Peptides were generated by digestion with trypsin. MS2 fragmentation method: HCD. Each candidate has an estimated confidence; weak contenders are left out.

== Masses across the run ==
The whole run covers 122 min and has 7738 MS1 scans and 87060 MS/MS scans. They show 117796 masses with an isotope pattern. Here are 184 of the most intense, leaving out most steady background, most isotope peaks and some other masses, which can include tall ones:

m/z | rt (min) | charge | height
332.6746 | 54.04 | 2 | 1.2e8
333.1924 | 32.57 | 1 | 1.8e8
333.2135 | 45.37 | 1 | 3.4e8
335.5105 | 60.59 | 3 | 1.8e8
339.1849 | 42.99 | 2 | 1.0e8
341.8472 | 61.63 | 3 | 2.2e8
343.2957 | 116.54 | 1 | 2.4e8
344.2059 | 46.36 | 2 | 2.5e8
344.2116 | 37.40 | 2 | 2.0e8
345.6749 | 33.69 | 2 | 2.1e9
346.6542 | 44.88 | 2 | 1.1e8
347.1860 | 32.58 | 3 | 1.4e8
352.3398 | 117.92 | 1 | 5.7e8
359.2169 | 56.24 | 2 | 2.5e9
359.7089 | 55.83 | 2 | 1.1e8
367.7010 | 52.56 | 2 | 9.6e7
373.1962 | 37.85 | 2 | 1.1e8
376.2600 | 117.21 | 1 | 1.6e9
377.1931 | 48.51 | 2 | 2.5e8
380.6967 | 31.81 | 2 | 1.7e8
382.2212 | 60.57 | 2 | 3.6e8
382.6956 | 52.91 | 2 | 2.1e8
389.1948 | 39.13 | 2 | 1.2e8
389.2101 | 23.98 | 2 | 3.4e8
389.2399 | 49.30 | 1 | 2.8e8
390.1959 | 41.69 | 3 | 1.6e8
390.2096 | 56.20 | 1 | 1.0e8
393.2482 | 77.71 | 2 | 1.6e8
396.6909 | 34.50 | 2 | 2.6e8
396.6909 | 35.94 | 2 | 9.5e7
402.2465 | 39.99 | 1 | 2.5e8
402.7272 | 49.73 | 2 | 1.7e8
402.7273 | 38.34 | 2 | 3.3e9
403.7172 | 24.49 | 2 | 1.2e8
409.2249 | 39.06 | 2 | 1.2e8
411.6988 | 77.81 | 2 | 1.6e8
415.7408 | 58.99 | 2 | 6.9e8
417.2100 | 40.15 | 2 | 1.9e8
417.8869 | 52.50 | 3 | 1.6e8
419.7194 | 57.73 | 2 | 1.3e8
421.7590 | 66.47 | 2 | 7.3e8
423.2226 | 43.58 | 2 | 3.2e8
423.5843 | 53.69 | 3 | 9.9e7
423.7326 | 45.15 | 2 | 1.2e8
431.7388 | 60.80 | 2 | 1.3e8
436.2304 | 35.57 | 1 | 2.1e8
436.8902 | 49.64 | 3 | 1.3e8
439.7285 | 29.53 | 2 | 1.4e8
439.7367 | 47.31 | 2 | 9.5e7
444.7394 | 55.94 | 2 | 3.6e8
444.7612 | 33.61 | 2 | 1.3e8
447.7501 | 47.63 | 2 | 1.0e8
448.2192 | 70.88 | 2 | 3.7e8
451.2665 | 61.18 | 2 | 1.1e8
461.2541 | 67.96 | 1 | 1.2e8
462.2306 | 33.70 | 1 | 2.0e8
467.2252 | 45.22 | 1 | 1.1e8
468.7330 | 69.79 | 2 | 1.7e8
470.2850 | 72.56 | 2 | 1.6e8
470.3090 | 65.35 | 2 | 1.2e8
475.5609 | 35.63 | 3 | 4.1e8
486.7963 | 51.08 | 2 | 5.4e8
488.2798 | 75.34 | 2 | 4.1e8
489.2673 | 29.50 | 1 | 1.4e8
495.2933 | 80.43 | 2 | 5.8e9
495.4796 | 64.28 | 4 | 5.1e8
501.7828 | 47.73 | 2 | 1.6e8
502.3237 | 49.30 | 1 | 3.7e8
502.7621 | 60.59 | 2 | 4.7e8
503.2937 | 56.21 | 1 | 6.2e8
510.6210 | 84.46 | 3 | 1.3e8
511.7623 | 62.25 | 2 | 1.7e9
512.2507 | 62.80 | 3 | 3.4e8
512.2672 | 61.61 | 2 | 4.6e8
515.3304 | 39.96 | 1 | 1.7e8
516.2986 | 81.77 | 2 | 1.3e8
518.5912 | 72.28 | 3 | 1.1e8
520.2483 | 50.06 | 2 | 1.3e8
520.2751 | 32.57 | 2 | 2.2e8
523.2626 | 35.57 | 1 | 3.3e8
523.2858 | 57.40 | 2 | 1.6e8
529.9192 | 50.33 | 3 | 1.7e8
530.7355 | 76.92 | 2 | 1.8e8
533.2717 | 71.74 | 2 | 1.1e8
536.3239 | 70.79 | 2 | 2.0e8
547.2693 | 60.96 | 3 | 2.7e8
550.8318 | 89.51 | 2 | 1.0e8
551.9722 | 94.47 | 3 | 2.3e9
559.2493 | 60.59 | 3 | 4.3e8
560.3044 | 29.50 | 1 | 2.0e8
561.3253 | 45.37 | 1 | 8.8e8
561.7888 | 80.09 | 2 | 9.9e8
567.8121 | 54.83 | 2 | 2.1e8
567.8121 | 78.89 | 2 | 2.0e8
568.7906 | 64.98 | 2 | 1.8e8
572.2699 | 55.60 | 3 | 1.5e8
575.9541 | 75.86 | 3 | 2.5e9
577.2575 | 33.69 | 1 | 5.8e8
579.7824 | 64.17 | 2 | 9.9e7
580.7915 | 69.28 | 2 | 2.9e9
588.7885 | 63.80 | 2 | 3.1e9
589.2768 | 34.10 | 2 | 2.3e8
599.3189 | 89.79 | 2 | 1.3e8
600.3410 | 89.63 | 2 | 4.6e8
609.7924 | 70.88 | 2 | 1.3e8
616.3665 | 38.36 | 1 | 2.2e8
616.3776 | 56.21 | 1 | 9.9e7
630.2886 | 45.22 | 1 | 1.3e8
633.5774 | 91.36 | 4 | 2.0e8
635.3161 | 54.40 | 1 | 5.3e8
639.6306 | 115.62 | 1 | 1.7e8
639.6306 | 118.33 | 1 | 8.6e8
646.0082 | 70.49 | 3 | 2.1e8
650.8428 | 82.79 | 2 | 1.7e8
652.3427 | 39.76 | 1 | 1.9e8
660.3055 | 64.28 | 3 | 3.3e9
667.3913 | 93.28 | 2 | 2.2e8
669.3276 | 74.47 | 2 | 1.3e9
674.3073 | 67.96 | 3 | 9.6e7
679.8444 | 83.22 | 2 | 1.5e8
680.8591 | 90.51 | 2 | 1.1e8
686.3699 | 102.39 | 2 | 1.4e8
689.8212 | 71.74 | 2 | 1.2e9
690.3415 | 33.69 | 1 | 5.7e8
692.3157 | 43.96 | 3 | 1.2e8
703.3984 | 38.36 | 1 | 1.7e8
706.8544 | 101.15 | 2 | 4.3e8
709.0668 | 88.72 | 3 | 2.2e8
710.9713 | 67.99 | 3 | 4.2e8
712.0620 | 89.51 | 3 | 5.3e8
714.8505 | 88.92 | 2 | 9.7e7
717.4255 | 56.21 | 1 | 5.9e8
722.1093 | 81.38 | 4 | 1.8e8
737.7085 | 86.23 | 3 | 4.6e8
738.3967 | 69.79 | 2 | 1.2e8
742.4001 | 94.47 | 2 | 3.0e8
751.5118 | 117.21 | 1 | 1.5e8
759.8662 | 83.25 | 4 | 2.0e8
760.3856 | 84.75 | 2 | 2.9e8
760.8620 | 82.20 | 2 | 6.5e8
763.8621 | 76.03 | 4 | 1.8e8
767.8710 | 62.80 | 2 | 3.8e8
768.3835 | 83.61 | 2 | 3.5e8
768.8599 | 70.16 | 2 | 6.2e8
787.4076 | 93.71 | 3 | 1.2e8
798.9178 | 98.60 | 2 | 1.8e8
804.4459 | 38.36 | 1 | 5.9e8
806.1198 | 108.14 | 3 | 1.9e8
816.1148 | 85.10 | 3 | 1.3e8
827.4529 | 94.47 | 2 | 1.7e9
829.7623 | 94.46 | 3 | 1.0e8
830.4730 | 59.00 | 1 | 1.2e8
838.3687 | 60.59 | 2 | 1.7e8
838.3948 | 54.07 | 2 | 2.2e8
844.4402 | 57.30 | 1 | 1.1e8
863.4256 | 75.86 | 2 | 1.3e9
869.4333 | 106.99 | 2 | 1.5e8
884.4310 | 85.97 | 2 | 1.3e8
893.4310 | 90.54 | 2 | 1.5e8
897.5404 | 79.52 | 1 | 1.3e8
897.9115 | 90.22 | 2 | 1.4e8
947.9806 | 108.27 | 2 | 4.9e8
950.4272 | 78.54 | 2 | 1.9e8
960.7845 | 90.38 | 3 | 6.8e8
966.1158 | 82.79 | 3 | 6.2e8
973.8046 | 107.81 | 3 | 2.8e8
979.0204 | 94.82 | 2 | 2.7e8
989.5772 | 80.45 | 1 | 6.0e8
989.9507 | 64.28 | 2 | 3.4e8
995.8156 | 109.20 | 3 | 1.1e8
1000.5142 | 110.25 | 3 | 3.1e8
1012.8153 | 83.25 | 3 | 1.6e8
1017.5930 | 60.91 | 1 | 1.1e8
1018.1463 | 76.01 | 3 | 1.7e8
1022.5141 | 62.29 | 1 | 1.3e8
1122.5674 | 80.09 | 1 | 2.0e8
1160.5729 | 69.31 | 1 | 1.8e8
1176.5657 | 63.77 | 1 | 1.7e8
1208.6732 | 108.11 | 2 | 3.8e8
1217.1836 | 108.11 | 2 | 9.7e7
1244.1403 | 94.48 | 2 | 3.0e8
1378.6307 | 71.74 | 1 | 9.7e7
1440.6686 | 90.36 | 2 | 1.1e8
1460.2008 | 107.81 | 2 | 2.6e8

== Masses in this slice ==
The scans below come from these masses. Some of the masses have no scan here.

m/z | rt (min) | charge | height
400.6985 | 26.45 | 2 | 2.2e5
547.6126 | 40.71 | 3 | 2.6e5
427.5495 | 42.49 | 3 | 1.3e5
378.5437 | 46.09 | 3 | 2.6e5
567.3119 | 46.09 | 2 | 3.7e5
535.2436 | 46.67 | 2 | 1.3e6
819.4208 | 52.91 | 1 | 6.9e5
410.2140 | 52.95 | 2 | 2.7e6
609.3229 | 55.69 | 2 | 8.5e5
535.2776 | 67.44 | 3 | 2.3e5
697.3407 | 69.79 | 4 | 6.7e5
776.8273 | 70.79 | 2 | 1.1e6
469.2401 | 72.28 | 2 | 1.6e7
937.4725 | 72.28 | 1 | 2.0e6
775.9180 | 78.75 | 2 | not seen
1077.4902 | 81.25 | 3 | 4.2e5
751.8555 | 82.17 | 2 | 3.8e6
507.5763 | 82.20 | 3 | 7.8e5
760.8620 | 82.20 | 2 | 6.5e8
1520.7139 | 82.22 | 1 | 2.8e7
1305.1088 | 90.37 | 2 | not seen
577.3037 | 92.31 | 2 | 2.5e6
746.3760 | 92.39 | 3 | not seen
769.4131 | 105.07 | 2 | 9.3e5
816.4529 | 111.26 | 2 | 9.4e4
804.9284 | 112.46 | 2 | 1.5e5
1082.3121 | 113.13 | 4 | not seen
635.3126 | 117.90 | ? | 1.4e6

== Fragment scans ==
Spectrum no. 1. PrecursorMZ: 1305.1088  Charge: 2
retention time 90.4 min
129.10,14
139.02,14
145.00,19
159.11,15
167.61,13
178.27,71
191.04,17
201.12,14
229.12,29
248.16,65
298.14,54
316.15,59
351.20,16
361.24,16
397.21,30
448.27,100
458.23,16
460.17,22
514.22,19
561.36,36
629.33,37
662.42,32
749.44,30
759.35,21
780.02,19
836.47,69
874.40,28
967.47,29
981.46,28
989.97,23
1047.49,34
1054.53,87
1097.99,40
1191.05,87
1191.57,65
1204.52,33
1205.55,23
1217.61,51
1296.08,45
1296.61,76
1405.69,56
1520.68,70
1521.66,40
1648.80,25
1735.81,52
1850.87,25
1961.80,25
Assignment: LDSVTDQDSKDSTYSMSSTLSLTK, probability 99%
Interpreted peaks:
mz,ion
129.10,y1-H2O
201.12,a2
229.12,b2
248.16,y2
298.14,b3-H2O
316.15,b3
361.24,y3
397.21,b4-H2O
448.27,y4
460.17,int(TDQD)
561.36,y5
662.42,y6
749.44,y7
759.35,b7
836.47,y8
981.46,y18-NH3++
989.97,y18++
1047.49,y19++
1054.53,y10
1097.99,y20++
1191.05,y22++
1204.52,b11
1217.61,y11
1296.08,prec-H2O++
1296.61,prec-NH3++
1405.69,y13
1648.80,y15
1735.81,y16
1850.87,y17

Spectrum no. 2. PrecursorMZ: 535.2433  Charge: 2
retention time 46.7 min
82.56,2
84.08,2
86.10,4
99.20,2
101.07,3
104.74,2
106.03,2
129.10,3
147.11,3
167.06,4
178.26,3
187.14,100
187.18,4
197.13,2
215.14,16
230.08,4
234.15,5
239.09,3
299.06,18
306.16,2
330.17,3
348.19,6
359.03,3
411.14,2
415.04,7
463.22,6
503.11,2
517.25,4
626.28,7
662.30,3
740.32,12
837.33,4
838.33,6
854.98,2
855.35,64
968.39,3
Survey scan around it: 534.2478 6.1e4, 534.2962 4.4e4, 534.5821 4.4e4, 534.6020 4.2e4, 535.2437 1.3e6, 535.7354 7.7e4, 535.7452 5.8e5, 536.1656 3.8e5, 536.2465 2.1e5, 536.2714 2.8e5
Assignment: TIDNYDNSK, probability 99%
Interpreted peaks:
mz,ion
84.08,immonium K-NH3
86.10,immonium L/I
129.10,y1-H2O
147.11,y1
187.14,a2
197.13,b2-H2O
215.14,b2
230.08,int(DN)
234.15,y2
330.17,b3
348.19,y3
463.22,y4
626.28,y5
740.32,y6
837.33,y7-H2O
838.33,y7-NH3
855.35,y7

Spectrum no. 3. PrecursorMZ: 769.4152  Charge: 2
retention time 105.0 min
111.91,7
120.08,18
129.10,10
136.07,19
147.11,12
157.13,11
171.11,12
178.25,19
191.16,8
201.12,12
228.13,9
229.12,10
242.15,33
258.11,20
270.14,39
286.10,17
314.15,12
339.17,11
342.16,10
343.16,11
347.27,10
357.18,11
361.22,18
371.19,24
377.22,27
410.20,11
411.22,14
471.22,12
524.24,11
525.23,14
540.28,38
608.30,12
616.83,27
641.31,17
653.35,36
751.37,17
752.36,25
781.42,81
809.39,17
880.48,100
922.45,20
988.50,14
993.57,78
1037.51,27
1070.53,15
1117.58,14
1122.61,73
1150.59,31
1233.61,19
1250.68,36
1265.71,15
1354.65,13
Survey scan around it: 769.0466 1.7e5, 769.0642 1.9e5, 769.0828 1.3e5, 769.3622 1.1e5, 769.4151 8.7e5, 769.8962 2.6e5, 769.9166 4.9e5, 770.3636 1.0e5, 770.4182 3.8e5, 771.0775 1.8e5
Assignment: SSIQELVQLYTTR, probability 99%
Interpreted peaks:
mz,ion
136.07,immonium Y
201.12,int(SI)
242.15,int(IQ)
258.11,int(QE)
270.14,b3-H2O
371.19,int(IQE)
377.22,y3
540.28,y4
616.83,y10-H2O++
641.31,b6-NH3
653.35,y5
781.42,y6
880.48,y7
993.57,y8
1122.61,y9
1250.68,y10

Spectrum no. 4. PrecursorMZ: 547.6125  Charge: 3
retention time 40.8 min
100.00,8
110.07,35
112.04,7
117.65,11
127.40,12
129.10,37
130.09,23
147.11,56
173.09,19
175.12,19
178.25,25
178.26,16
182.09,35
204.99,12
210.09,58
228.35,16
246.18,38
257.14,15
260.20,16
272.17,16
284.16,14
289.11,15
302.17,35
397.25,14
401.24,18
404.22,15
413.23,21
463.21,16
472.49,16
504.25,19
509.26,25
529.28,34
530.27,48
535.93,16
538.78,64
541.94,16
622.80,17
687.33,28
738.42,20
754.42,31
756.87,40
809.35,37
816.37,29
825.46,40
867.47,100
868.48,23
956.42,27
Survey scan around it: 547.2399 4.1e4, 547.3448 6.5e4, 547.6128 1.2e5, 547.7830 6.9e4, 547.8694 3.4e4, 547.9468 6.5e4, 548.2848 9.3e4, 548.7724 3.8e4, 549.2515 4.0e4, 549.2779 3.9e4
Assignment: KPSADSTEATQQHLK, probability 99%
Interpreted peaks:
mz,ion
110.07,immonium H
129.10,y1-H2O
130.09,y1-NH3
147.11,y1
260.20,y2
397.25,y3
404.22,y7-H2O++
413.23,y7++
541.94,prec-NH3+++
622.80,b12++
687.33,b7
754.42,y6
756.87,y14++
816.37,b8
825.46,y7

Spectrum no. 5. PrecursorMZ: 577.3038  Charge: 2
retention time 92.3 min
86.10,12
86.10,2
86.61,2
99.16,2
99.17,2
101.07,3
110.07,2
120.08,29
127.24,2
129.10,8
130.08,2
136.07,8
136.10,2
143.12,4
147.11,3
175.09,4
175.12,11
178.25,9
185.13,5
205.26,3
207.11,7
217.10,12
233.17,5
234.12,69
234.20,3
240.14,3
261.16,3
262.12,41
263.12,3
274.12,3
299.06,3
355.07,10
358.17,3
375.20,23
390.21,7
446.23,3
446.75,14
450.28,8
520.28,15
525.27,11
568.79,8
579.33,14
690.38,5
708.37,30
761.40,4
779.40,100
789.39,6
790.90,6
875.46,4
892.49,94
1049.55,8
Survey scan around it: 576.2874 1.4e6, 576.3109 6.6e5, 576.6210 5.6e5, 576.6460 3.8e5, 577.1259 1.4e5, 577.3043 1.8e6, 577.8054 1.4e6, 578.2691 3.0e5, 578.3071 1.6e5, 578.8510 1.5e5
Assignment: NFLAEEFKR, probability 99%
Interpreted peaks:
mz,ion
86.10,immonium L/I
120.08,immonium F
175.12,y1
185.13,int(LA)
233.17,int(FL-CO)
234.12,a2
261.16,int(FL)
262.12,b2
358.17,b3-NH3
375.20,b3
390.21,y6++
446.23,b4
446.75,y7++
450.28,y3
520.28,y8++
568.79,prec-NH3++
579.33,y4
708.37,y5
761.40,y6-H2O
779.40,y6
875.46,y7-NH3
892.49,y7

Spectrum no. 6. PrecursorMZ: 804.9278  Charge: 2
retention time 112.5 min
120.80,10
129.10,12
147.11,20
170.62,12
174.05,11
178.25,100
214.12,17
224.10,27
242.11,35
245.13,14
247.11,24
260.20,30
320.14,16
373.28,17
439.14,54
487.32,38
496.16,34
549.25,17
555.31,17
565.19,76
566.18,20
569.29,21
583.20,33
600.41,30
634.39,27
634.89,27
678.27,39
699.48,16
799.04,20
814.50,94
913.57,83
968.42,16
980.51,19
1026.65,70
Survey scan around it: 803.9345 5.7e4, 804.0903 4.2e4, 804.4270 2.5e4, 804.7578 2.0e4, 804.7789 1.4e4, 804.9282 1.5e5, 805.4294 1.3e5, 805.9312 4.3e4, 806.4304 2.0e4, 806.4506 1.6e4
Assignment: [-17.0265]-QDDPGSLVDVLNILK, probability 99%
Interpreted peaks:
mz,ion
129.10,y1-H2O
147.11,y1
224.10,int(PGS-H2O)
242.11,int(PGS)
260.20,y2
373.28,y3
439.14,b4
487.32,y4
496.16,b5
565.19,b6-H2O
566.18,b6-NH3
569.29,int(PGSLVD)
583.20,b6
600.41,y5
634.39,y12++
634.89,y12++ 13C
678.27,b7-H2O
699.48,y6
814.50,y7
913.57,y8
1026.65,y9

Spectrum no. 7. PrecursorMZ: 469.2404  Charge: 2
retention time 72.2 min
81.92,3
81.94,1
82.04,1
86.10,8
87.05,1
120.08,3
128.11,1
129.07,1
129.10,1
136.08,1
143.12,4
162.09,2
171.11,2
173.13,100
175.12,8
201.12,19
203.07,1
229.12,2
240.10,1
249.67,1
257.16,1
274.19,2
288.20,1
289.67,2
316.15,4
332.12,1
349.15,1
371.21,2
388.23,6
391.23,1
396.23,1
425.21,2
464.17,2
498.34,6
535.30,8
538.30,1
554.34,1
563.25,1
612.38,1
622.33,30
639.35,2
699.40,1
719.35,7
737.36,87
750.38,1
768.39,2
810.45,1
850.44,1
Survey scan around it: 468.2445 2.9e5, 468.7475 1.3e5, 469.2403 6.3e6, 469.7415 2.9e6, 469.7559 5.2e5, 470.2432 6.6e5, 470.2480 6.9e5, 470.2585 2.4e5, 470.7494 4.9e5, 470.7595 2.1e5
Assignment: SLDSFNVR, probability 99%
Interpreted peaks:
mz,ion
86.10,immonium L/I
87.05,immonium N
120.08,immonium F
173.13,a2
175.12,y1
201.12,b2
203.07,int(DS)
229.12,int(LD)
257.16,y2-NH3
274.19,y2
316.15,b3
371.21,y3-NH3
388.23,y3
464.17,int(DSFN)
535.30,y4
622.33,y5
719.35,y6-H2O
737.36,y6
850.44,y7

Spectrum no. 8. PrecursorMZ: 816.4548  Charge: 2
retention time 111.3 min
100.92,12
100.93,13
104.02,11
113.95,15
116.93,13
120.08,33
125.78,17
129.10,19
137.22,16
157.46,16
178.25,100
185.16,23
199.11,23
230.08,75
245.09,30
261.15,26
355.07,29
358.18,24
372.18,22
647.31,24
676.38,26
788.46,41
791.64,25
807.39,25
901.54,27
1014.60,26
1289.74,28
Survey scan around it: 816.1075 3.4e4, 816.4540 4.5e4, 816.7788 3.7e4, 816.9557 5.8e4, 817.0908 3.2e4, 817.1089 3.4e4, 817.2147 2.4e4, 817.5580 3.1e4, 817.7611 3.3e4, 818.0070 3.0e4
Assignment: DNIAGFLLLTLEANK, probability 90%
Interpreted peaks:
mz,ion
120.08,immonium F
129.10,y1-H2O
230.08,b2
261.15,y2
788.46,y7
901.54,y8
1014.60,y9
1289.74,y12

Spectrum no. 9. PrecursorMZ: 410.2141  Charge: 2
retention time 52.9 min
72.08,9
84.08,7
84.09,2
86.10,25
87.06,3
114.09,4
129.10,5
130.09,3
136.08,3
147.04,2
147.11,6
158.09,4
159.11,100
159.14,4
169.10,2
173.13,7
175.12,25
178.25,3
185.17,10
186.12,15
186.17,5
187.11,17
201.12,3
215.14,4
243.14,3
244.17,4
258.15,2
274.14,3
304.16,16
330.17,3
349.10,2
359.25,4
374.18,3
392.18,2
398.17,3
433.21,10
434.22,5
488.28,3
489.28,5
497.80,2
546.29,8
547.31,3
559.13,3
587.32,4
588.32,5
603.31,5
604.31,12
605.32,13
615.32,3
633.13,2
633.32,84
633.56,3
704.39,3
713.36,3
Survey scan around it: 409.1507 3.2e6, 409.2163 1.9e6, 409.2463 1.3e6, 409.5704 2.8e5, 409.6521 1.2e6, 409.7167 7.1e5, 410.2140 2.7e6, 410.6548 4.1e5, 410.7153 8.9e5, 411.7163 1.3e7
Assignment: SVSLEER, probability 98%
Interpreted peaks:
mz,ion
72.08,immonium V
86.10,immonium L/I
158.09,y1-NH3
159.11,a2
169.10,b2-H2O
173.13,int(SL-CO)
175.12,y1
187.11,b2
201.12,int(SL)
215.14,int(LE-CO)
243.14,int(LE)
274.14,b3
304.16,y2
433.21,y3
546.29,y4
615.32,y5-H2O
633.32,y5

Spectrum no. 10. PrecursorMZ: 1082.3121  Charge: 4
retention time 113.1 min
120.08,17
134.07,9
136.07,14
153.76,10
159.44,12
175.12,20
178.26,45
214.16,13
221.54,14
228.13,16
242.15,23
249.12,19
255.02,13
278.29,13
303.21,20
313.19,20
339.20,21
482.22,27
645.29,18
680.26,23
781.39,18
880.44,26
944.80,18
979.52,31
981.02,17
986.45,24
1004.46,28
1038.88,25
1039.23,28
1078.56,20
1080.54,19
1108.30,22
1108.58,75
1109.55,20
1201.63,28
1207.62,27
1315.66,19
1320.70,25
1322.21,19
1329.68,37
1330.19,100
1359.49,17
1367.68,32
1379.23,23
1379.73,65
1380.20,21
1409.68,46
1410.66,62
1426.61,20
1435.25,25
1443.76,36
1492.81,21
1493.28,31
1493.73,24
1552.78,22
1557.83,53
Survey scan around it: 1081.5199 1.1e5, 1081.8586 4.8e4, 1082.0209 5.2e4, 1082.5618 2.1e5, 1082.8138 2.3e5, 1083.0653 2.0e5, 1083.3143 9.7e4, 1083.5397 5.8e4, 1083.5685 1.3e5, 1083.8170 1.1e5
Assignment: QLAADYLNDPIQVQVGSLELSASHNITQIVEVVSDFEKR, probability 90%
Interpreted peaks:
mz,ion
120.08,immonium F
136.07,immonium Y
175.12,y1
214.16,a2
242.15,b2
303.21,y2
313.19,b3
339.20,int(PIQ)
482.22,b5-NH3
645.29,b6-NH3
781.39,y6
880.44,y7
979.52,y8
986.45,b9-H2O
1004.46,b9
1108.58,y9
1207.62,y10
1320.70,y11
1329.68,y24++
1330.19,y24++ 13C
1379.23,y25++
1379.73,y25++ 13C
1380.20,b26-H2O++
1492.81,y27++
1552.78,b14-NH3

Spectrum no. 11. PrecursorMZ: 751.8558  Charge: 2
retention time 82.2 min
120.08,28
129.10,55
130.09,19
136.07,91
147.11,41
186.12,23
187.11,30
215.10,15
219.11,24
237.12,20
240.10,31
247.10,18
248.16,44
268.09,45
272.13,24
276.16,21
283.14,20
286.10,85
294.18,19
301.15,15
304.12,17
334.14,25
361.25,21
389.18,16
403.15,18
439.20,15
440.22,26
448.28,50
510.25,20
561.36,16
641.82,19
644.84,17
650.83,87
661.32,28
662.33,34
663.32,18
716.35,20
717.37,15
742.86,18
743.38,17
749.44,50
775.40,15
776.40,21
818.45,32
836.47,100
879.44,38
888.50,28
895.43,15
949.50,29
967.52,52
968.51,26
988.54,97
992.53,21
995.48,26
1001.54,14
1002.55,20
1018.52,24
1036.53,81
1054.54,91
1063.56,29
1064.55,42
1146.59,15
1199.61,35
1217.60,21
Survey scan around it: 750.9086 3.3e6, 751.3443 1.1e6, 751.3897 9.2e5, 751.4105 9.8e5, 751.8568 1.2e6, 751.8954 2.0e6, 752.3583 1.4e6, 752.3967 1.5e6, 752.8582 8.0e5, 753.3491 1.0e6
Assignment: not identified

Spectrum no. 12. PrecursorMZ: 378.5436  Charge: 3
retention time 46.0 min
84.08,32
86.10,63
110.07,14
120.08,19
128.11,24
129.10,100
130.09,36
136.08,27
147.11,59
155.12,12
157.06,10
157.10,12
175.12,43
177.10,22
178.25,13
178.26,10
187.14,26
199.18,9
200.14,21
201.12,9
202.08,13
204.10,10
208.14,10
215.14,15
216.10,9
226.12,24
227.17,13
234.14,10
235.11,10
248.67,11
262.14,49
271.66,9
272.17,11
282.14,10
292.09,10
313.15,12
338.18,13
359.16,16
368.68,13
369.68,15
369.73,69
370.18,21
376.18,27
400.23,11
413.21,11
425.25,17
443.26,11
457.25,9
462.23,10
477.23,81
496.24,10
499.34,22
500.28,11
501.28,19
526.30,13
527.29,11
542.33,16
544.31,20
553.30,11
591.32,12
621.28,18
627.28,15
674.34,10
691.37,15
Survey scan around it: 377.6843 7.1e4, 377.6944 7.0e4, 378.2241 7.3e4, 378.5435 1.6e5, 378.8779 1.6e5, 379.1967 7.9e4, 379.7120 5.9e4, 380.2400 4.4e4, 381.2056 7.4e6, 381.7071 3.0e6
Assignment: SNKITITNDK, probability 99%
Interpreted peaks:
mz,ion
84.08,immonium K-NH3
86.10,immonium L/I
129.10,y1-H2O
130.09,y1-NH3
147.11,y1
202.08,b2
262.14,y2
313.15,b3-NH3
359.16,y3-NH3
376.18,y3
425.25,b4-H2O
443.26,b4
477.23,y4
526.30,b5-H2O
544.31,b5
691.37,y6

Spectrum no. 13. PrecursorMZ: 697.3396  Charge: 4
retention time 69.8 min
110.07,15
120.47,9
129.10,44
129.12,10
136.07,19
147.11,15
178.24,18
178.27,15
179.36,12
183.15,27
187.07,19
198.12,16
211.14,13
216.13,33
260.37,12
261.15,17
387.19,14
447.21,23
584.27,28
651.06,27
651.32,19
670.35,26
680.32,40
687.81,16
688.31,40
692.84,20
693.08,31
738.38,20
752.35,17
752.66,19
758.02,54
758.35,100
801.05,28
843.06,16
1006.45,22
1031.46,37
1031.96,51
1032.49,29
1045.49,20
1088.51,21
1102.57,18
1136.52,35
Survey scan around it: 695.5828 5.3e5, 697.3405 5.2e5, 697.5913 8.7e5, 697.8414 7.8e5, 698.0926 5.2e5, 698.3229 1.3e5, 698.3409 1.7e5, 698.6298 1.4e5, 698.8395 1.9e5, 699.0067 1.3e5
Assignment: ADLSKPITEEEHDRYAAYLHGENK, probability 90%
Interpreted peaks:
mz,ion
110.07,immonium H
129.10,y1-H2O
136.07,immonium Y
147.11,y1
187.07,b2
261.15,y2
387.19,b4
447.21,y4
584.27,y5
680.32,y6-NH3
692.84,prec-H2O++++
693.08,prec-NH3++++
758.02,y19+++
758.35,y19+++ 13C
1031.46,y17++
1031.96,y17++ 13C
1045.49,b18++
1136.52,y19++

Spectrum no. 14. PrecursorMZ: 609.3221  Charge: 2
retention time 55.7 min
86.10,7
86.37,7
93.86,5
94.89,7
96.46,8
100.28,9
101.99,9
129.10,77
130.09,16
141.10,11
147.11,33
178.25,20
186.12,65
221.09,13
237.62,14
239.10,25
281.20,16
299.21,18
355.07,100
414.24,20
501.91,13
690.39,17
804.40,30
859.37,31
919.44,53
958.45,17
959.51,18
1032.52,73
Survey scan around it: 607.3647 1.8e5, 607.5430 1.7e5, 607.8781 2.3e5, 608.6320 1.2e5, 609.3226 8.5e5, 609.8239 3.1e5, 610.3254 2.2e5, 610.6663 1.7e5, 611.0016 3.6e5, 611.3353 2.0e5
Assignment: GKLDNTDDVIK, probability 99%
Interpreted peaks:
mz,ion
86.10,immonium L/I
129.10,y1-H2O
130.09,y1-NH3
147.11,y1
186.12,b2
281.20,b3-H2O
299.21,b3
414.24,b4
804.40,y7
859.37,b8
919.44,y8
958.45,b9
1032.52,y9

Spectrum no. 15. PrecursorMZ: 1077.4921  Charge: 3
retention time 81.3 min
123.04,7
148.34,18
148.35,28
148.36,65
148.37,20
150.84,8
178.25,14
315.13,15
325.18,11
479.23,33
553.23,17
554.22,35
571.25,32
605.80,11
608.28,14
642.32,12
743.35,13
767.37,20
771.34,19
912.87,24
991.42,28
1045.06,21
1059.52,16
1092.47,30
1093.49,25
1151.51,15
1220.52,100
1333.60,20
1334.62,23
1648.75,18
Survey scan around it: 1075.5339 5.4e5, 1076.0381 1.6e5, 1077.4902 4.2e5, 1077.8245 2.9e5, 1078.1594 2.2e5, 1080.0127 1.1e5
Assignment: QEGQQPVTSQEGQSVADQIGATGYYEC[+71.0371]SAK, probability 90%
Interpreted peaks:
mz,ion
315.13,b3
325.18,int(QPV)
479.23,y4
553.23,b5-H2O
554.22,b5-NH3
571.25,b5
608.28,y5
767.37,b7
771.34,y6
991.42,y8
1092.47,y9
1220.52,y11
1333.60,y12
1334.62,y12 13C

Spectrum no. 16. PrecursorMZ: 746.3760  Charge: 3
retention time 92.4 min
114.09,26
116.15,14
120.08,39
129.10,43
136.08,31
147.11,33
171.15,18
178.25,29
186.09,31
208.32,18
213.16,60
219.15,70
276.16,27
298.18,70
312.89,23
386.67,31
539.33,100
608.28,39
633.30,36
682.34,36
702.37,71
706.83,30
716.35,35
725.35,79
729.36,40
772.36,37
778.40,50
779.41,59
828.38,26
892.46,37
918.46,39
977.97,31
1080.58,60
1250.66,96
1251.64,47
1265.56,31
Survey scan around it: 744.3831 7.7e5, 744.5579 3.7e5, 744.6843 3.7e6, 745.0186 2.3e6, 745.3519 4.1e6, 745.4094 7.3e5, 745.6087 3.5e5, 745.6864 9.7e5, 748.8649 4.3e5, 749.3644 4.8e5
Assignment: no peptide assigned

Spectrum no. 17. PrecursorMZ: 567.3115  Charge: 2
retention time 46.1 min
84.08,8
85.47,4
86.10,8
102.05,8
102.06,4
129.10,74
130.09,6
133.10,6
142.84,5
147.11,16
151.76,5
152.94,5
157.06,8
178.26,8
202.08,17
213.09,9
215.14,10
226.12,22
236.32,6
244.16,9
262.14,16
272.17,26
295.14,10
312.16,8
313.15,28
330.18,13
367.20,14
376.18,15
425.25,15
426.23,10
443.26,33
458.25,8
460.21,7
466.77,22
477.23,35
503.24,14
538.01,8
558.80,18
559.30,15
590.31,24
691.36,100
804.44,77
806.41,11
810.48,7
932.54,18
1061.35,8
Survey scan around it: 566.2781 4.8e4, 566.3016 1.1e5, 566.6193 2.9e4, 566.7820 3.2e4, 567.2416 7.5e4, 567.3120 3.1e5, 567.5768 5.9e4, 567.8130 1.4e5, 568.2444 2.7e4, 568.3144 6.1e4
The same neutral mass as scan 12, at another charge and at about the same time. Recurring here: scan 12's b2, b4, y1, y2, y3, y4 and y6.
Assignment: SNKITITNDK, probability 99%
Interpreted peaks:
mz,ion
84.08,immonium K-NH3
86.10,immonium L/I
129.10,y1-H2O
130.09,y1-NH3
147.11,y1
202.08,b2
215.14,int(IT)
262.14,y2
312.16,b3-H2O
313.15,b3-NH3
330.18,b3
376.18,y3
425.25,b4-H2O
426.23,b4-NH3
443.26,b4
460.21,y4-NH3
466.77,y8++
477.23,y4
558.80,prec-NH3++
590.31,y5
691.36,y6
804.44,y7
932.54,y8

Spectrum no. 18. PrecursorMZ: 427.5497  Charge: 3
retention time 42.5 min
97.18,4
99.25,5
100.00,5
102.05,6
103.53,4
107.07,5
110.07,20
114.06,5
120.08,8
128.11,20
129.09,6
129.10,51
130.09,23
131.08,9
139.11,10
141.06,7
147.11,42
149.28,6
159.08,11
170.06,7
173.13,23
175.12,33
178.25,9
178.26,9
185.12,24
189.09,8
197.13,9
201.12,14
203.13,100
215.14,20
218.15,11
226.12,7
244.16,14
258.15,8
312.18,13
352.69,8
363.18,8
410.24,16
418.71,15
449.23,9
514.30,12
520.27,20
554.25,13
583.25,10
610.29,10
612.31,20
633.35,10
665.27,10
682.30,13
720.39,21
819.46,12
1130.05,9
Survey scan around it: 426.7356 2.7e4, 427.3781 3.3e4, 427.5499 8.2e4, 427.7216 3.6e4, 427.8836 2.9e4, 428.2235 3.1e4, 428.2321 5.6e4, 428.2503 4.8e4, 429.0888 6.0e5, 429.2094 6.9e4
Assignment: GTSSEVSLAHHR, probability 99%
Interpreted peaks:
mz,ion
102.05,immonium E
110.07,immonium H
131.08,a2
141.06,b2-H2O
159.08,b2
175.12,y1
312.18,y2
410.24,y7++
449.23,y3
520.27,y4
612.31,y11++
633.35,y5
720.39,y6
819.46,y7

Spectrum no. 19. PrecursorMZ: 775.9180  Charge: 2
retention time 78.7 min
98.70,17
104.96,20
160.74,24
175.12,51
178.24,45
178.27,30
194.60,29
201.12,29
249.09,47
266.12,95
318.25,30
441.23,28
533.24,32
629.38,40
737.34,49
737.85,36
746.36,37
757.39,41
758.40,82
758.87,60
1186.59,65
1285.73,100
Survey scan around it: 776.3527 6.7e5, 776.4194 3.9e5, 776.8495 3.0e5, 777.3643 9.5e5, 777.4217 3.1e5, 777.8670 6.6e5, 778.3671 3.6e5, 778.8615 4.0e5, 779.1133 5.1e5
Assignment: HQVDTIVEGIGLNR, probability 90%
Interpreted peaks:
mz,ion
175.12,y1
266.12,b2
629.38,y6
758.40,y7
1285.73,y12

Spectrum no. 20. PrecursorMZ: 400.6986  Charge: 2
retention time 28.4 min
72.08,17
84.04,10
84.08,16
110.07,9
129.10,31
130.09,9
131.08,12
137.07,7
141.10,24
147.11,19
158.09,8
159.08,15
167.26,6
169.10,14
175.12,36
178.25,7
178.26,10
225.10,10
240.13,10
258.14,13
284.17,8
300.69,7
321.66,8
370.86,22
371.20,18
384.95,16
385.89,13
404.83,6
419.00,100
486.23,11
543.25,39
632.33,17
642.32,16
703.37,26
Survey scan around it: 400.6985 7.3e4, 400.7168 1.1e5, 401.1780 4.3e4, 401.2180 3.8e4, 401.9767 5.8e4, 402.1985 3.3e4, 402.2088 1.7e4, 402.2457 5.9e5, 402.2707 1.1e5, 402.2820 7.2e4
Assignment: GTVGN[+0.9840]SHK, probability 98%
Interpreted peaks:
mz,ion
72.08,immonium V
84.08,immonium K-NH3
110.07,immonium H
129.10,y1-H2O
130.09,y1-NH3
131.08,a2
147.11,y1
159.08,b2
240.13,b3-H2O
258.14,b3
284.17,y2
321.66,y6++
371.20,y3
486.23,y4
543.25,y5
642.32,y6

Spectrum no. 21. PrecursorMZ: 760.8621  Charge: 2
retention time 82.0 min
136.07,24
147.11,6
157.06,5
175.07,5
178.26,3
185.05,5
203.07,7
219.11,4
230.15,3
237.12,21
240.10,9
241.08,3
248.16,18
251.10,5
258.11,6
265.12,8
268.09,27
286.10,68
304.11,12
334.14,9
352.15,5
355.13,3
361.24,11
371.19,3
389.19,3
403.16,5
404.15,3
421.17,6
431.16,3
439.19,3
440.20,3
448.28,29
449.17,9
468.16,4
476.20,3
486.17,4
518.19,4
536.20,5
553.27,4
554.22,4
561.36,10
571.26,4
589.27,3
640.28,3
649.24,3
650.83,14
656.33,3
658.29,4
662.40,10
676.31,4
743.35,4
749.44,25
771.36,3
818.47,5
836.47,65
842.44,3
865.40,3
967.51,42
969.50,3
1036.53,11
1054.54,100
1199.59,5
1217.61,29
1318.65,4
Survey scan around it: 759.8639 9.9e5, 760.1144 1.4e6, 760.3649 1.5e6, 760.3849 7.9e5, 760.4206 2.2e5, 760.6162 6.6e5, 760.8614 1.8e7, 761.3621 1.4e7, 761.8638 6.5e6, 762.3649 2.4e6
Relative to scan 1, this peptide measures about 1088.49 Da lighter. Recurring here: that scan's y3, y4, y5, y6, y7, y8, y10 and y11.
Assignment: DSTYSMSSTLSLTK, probability 99%
Interpreted peaks:
mz,ion
136.07,immonium Y
147.11,y1
175.07,a2
185.05,b2-H2O
203.07,b2
230.15,y2-H2O
237.12,int(TY-CO)
248.16,y2
251.10,int(YS)
265.12,int(TY)
286.10,b3-H2O
304.11,b3
334.14,int(STY-H2O)
352.15,int(STY)
361.24,y3
448.28,y4
449.17,b4-H2O
536.20,b5-H2O
561.36,y5
650.83,y12-H2O++
662.40,y6
749.44,y7
818.47,y8-H2O
836.47,y8
967.51,y9
1036.53,y10-H2O
1054.54,y10
1199.59,y11-H2O
1217.61,y11
1318.65,y12

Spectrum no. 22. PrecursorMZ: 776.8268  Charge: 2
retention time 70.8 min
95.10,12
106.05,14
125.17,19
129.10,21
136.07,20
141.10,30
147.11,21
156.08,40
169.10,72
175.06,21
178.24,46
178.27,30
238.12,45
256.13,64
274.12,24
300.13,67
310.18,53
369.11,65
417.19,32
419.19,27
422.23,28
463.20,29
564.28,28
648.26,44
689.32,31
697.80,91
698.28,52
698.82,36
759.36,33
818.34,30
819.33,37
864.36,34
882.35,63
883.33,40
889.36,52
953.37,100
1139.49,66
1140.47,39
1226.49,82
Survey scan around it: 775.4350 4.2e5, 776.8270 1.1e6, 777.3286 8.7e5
Assignment: GTPASWASM[+15.9949]NAYSGH, probability 99%
Interpreted peaks:
mz,ion
136.07,immonium Y
156.08,y1
238.12,b3-H2O
256.13,b3
300.13,y3
463.20,y4
648.26,y6
697.80,y13++
818.34,y8-CH4SO
882.35,y8
953.37,y9
1226.49,y11

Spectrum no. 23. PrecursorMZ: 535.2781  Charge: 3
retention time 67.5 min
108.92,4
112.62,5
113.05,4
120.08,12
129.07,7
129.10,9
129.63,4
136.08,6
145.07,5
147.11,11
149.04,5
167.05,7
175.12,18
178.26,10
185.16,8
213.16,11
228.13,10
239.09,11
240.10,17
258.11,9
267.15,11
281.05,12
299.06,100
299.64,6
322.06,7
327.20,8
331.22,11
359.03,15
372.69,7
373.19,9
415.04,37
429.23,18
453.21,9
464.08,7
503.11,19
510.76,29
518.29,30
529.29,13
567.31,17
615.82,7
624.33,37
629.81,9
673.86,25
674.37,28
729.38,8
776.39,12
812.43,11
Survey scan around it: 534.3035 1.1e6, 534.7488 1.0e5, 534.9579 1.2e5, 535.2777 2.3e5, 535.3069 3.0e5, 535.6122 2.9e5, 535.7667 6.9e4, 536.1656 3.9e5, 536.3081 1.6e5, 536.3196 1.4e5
Assignment: EQVNIYISPNDRR, probability 99%
Interpreted peaks:
mz,ion
136.08,immonium Y
175.12,y1
240.10,b2-H2O
258.11,b2
327.20,int(VNI)
331.22,y2
372.69,y6++
429.23,y7++
453.21,b4-H2O
510.76,y8++
567.31,y9++
615.82,y10-NH3++
624.33,y10++
673.86,y11++
674.37,y11++ 13C
729.38,y12-NH3++

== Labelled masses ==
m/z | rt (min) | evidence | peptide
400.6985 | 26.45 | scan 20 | GTVGN[+0.9840]SHK
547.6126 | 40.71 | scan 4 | KPSADSTEATQQHLK
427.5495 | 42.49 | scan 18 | GTSSEVSLAHHR
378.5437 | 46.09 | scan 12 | SNKITITNDK
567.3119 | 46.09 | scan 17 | SNKITITNDK
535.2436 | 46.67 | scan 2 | TIDNYDNSK
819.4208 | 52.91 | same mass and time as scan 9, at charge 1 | SVSLEER
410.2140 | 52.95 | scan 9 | SVSLEER
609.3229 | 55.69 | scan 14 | GKLDNTDDVIK
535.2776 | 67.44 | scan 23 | EQVNIYISPNDRR
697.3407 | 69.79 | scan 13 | ADLSKPITEEEHDRYAAYLHGENK
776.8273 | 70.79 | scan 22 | GTPASWASM[+15.9949]NAYSGH
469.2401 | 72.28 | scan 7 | SLDSFNVR
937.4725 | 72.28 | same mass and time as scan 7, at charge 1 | SLDSFNVR
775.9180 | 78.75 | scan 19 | HQVDTIVEGIGLNR
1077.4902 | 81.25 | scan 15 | QEGQQPVTSQEGQSVADQIGATGYYEC[+71.0371]SAK
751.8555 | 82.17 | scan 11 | unknown
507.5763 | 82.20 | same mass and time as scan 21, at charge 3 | DSTYSMSSTLSLTK
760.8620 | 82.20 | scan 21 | DSTYSMSSTLSLTK
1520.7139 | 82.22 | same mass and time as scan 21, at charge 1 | DSTYSMSSTLSLTK
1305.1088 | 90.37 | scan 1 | LDSVTDQDSKDSTYSMSSTLSLTK
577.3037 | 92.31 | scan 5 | NFLAEEFKR
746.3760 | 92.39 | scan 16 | unknown
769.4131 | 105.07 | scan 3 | SSIQELVQLYTTR
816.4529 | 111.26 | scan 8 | DNIAGFLLLTLEANK
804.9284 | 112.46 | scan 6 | [-17.0265]-QDDPGSLVDVLNILK
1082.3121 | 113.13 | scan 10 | QLAADYLNDPIQVQVGSLELSASHNITQIVEVVSDFEKR
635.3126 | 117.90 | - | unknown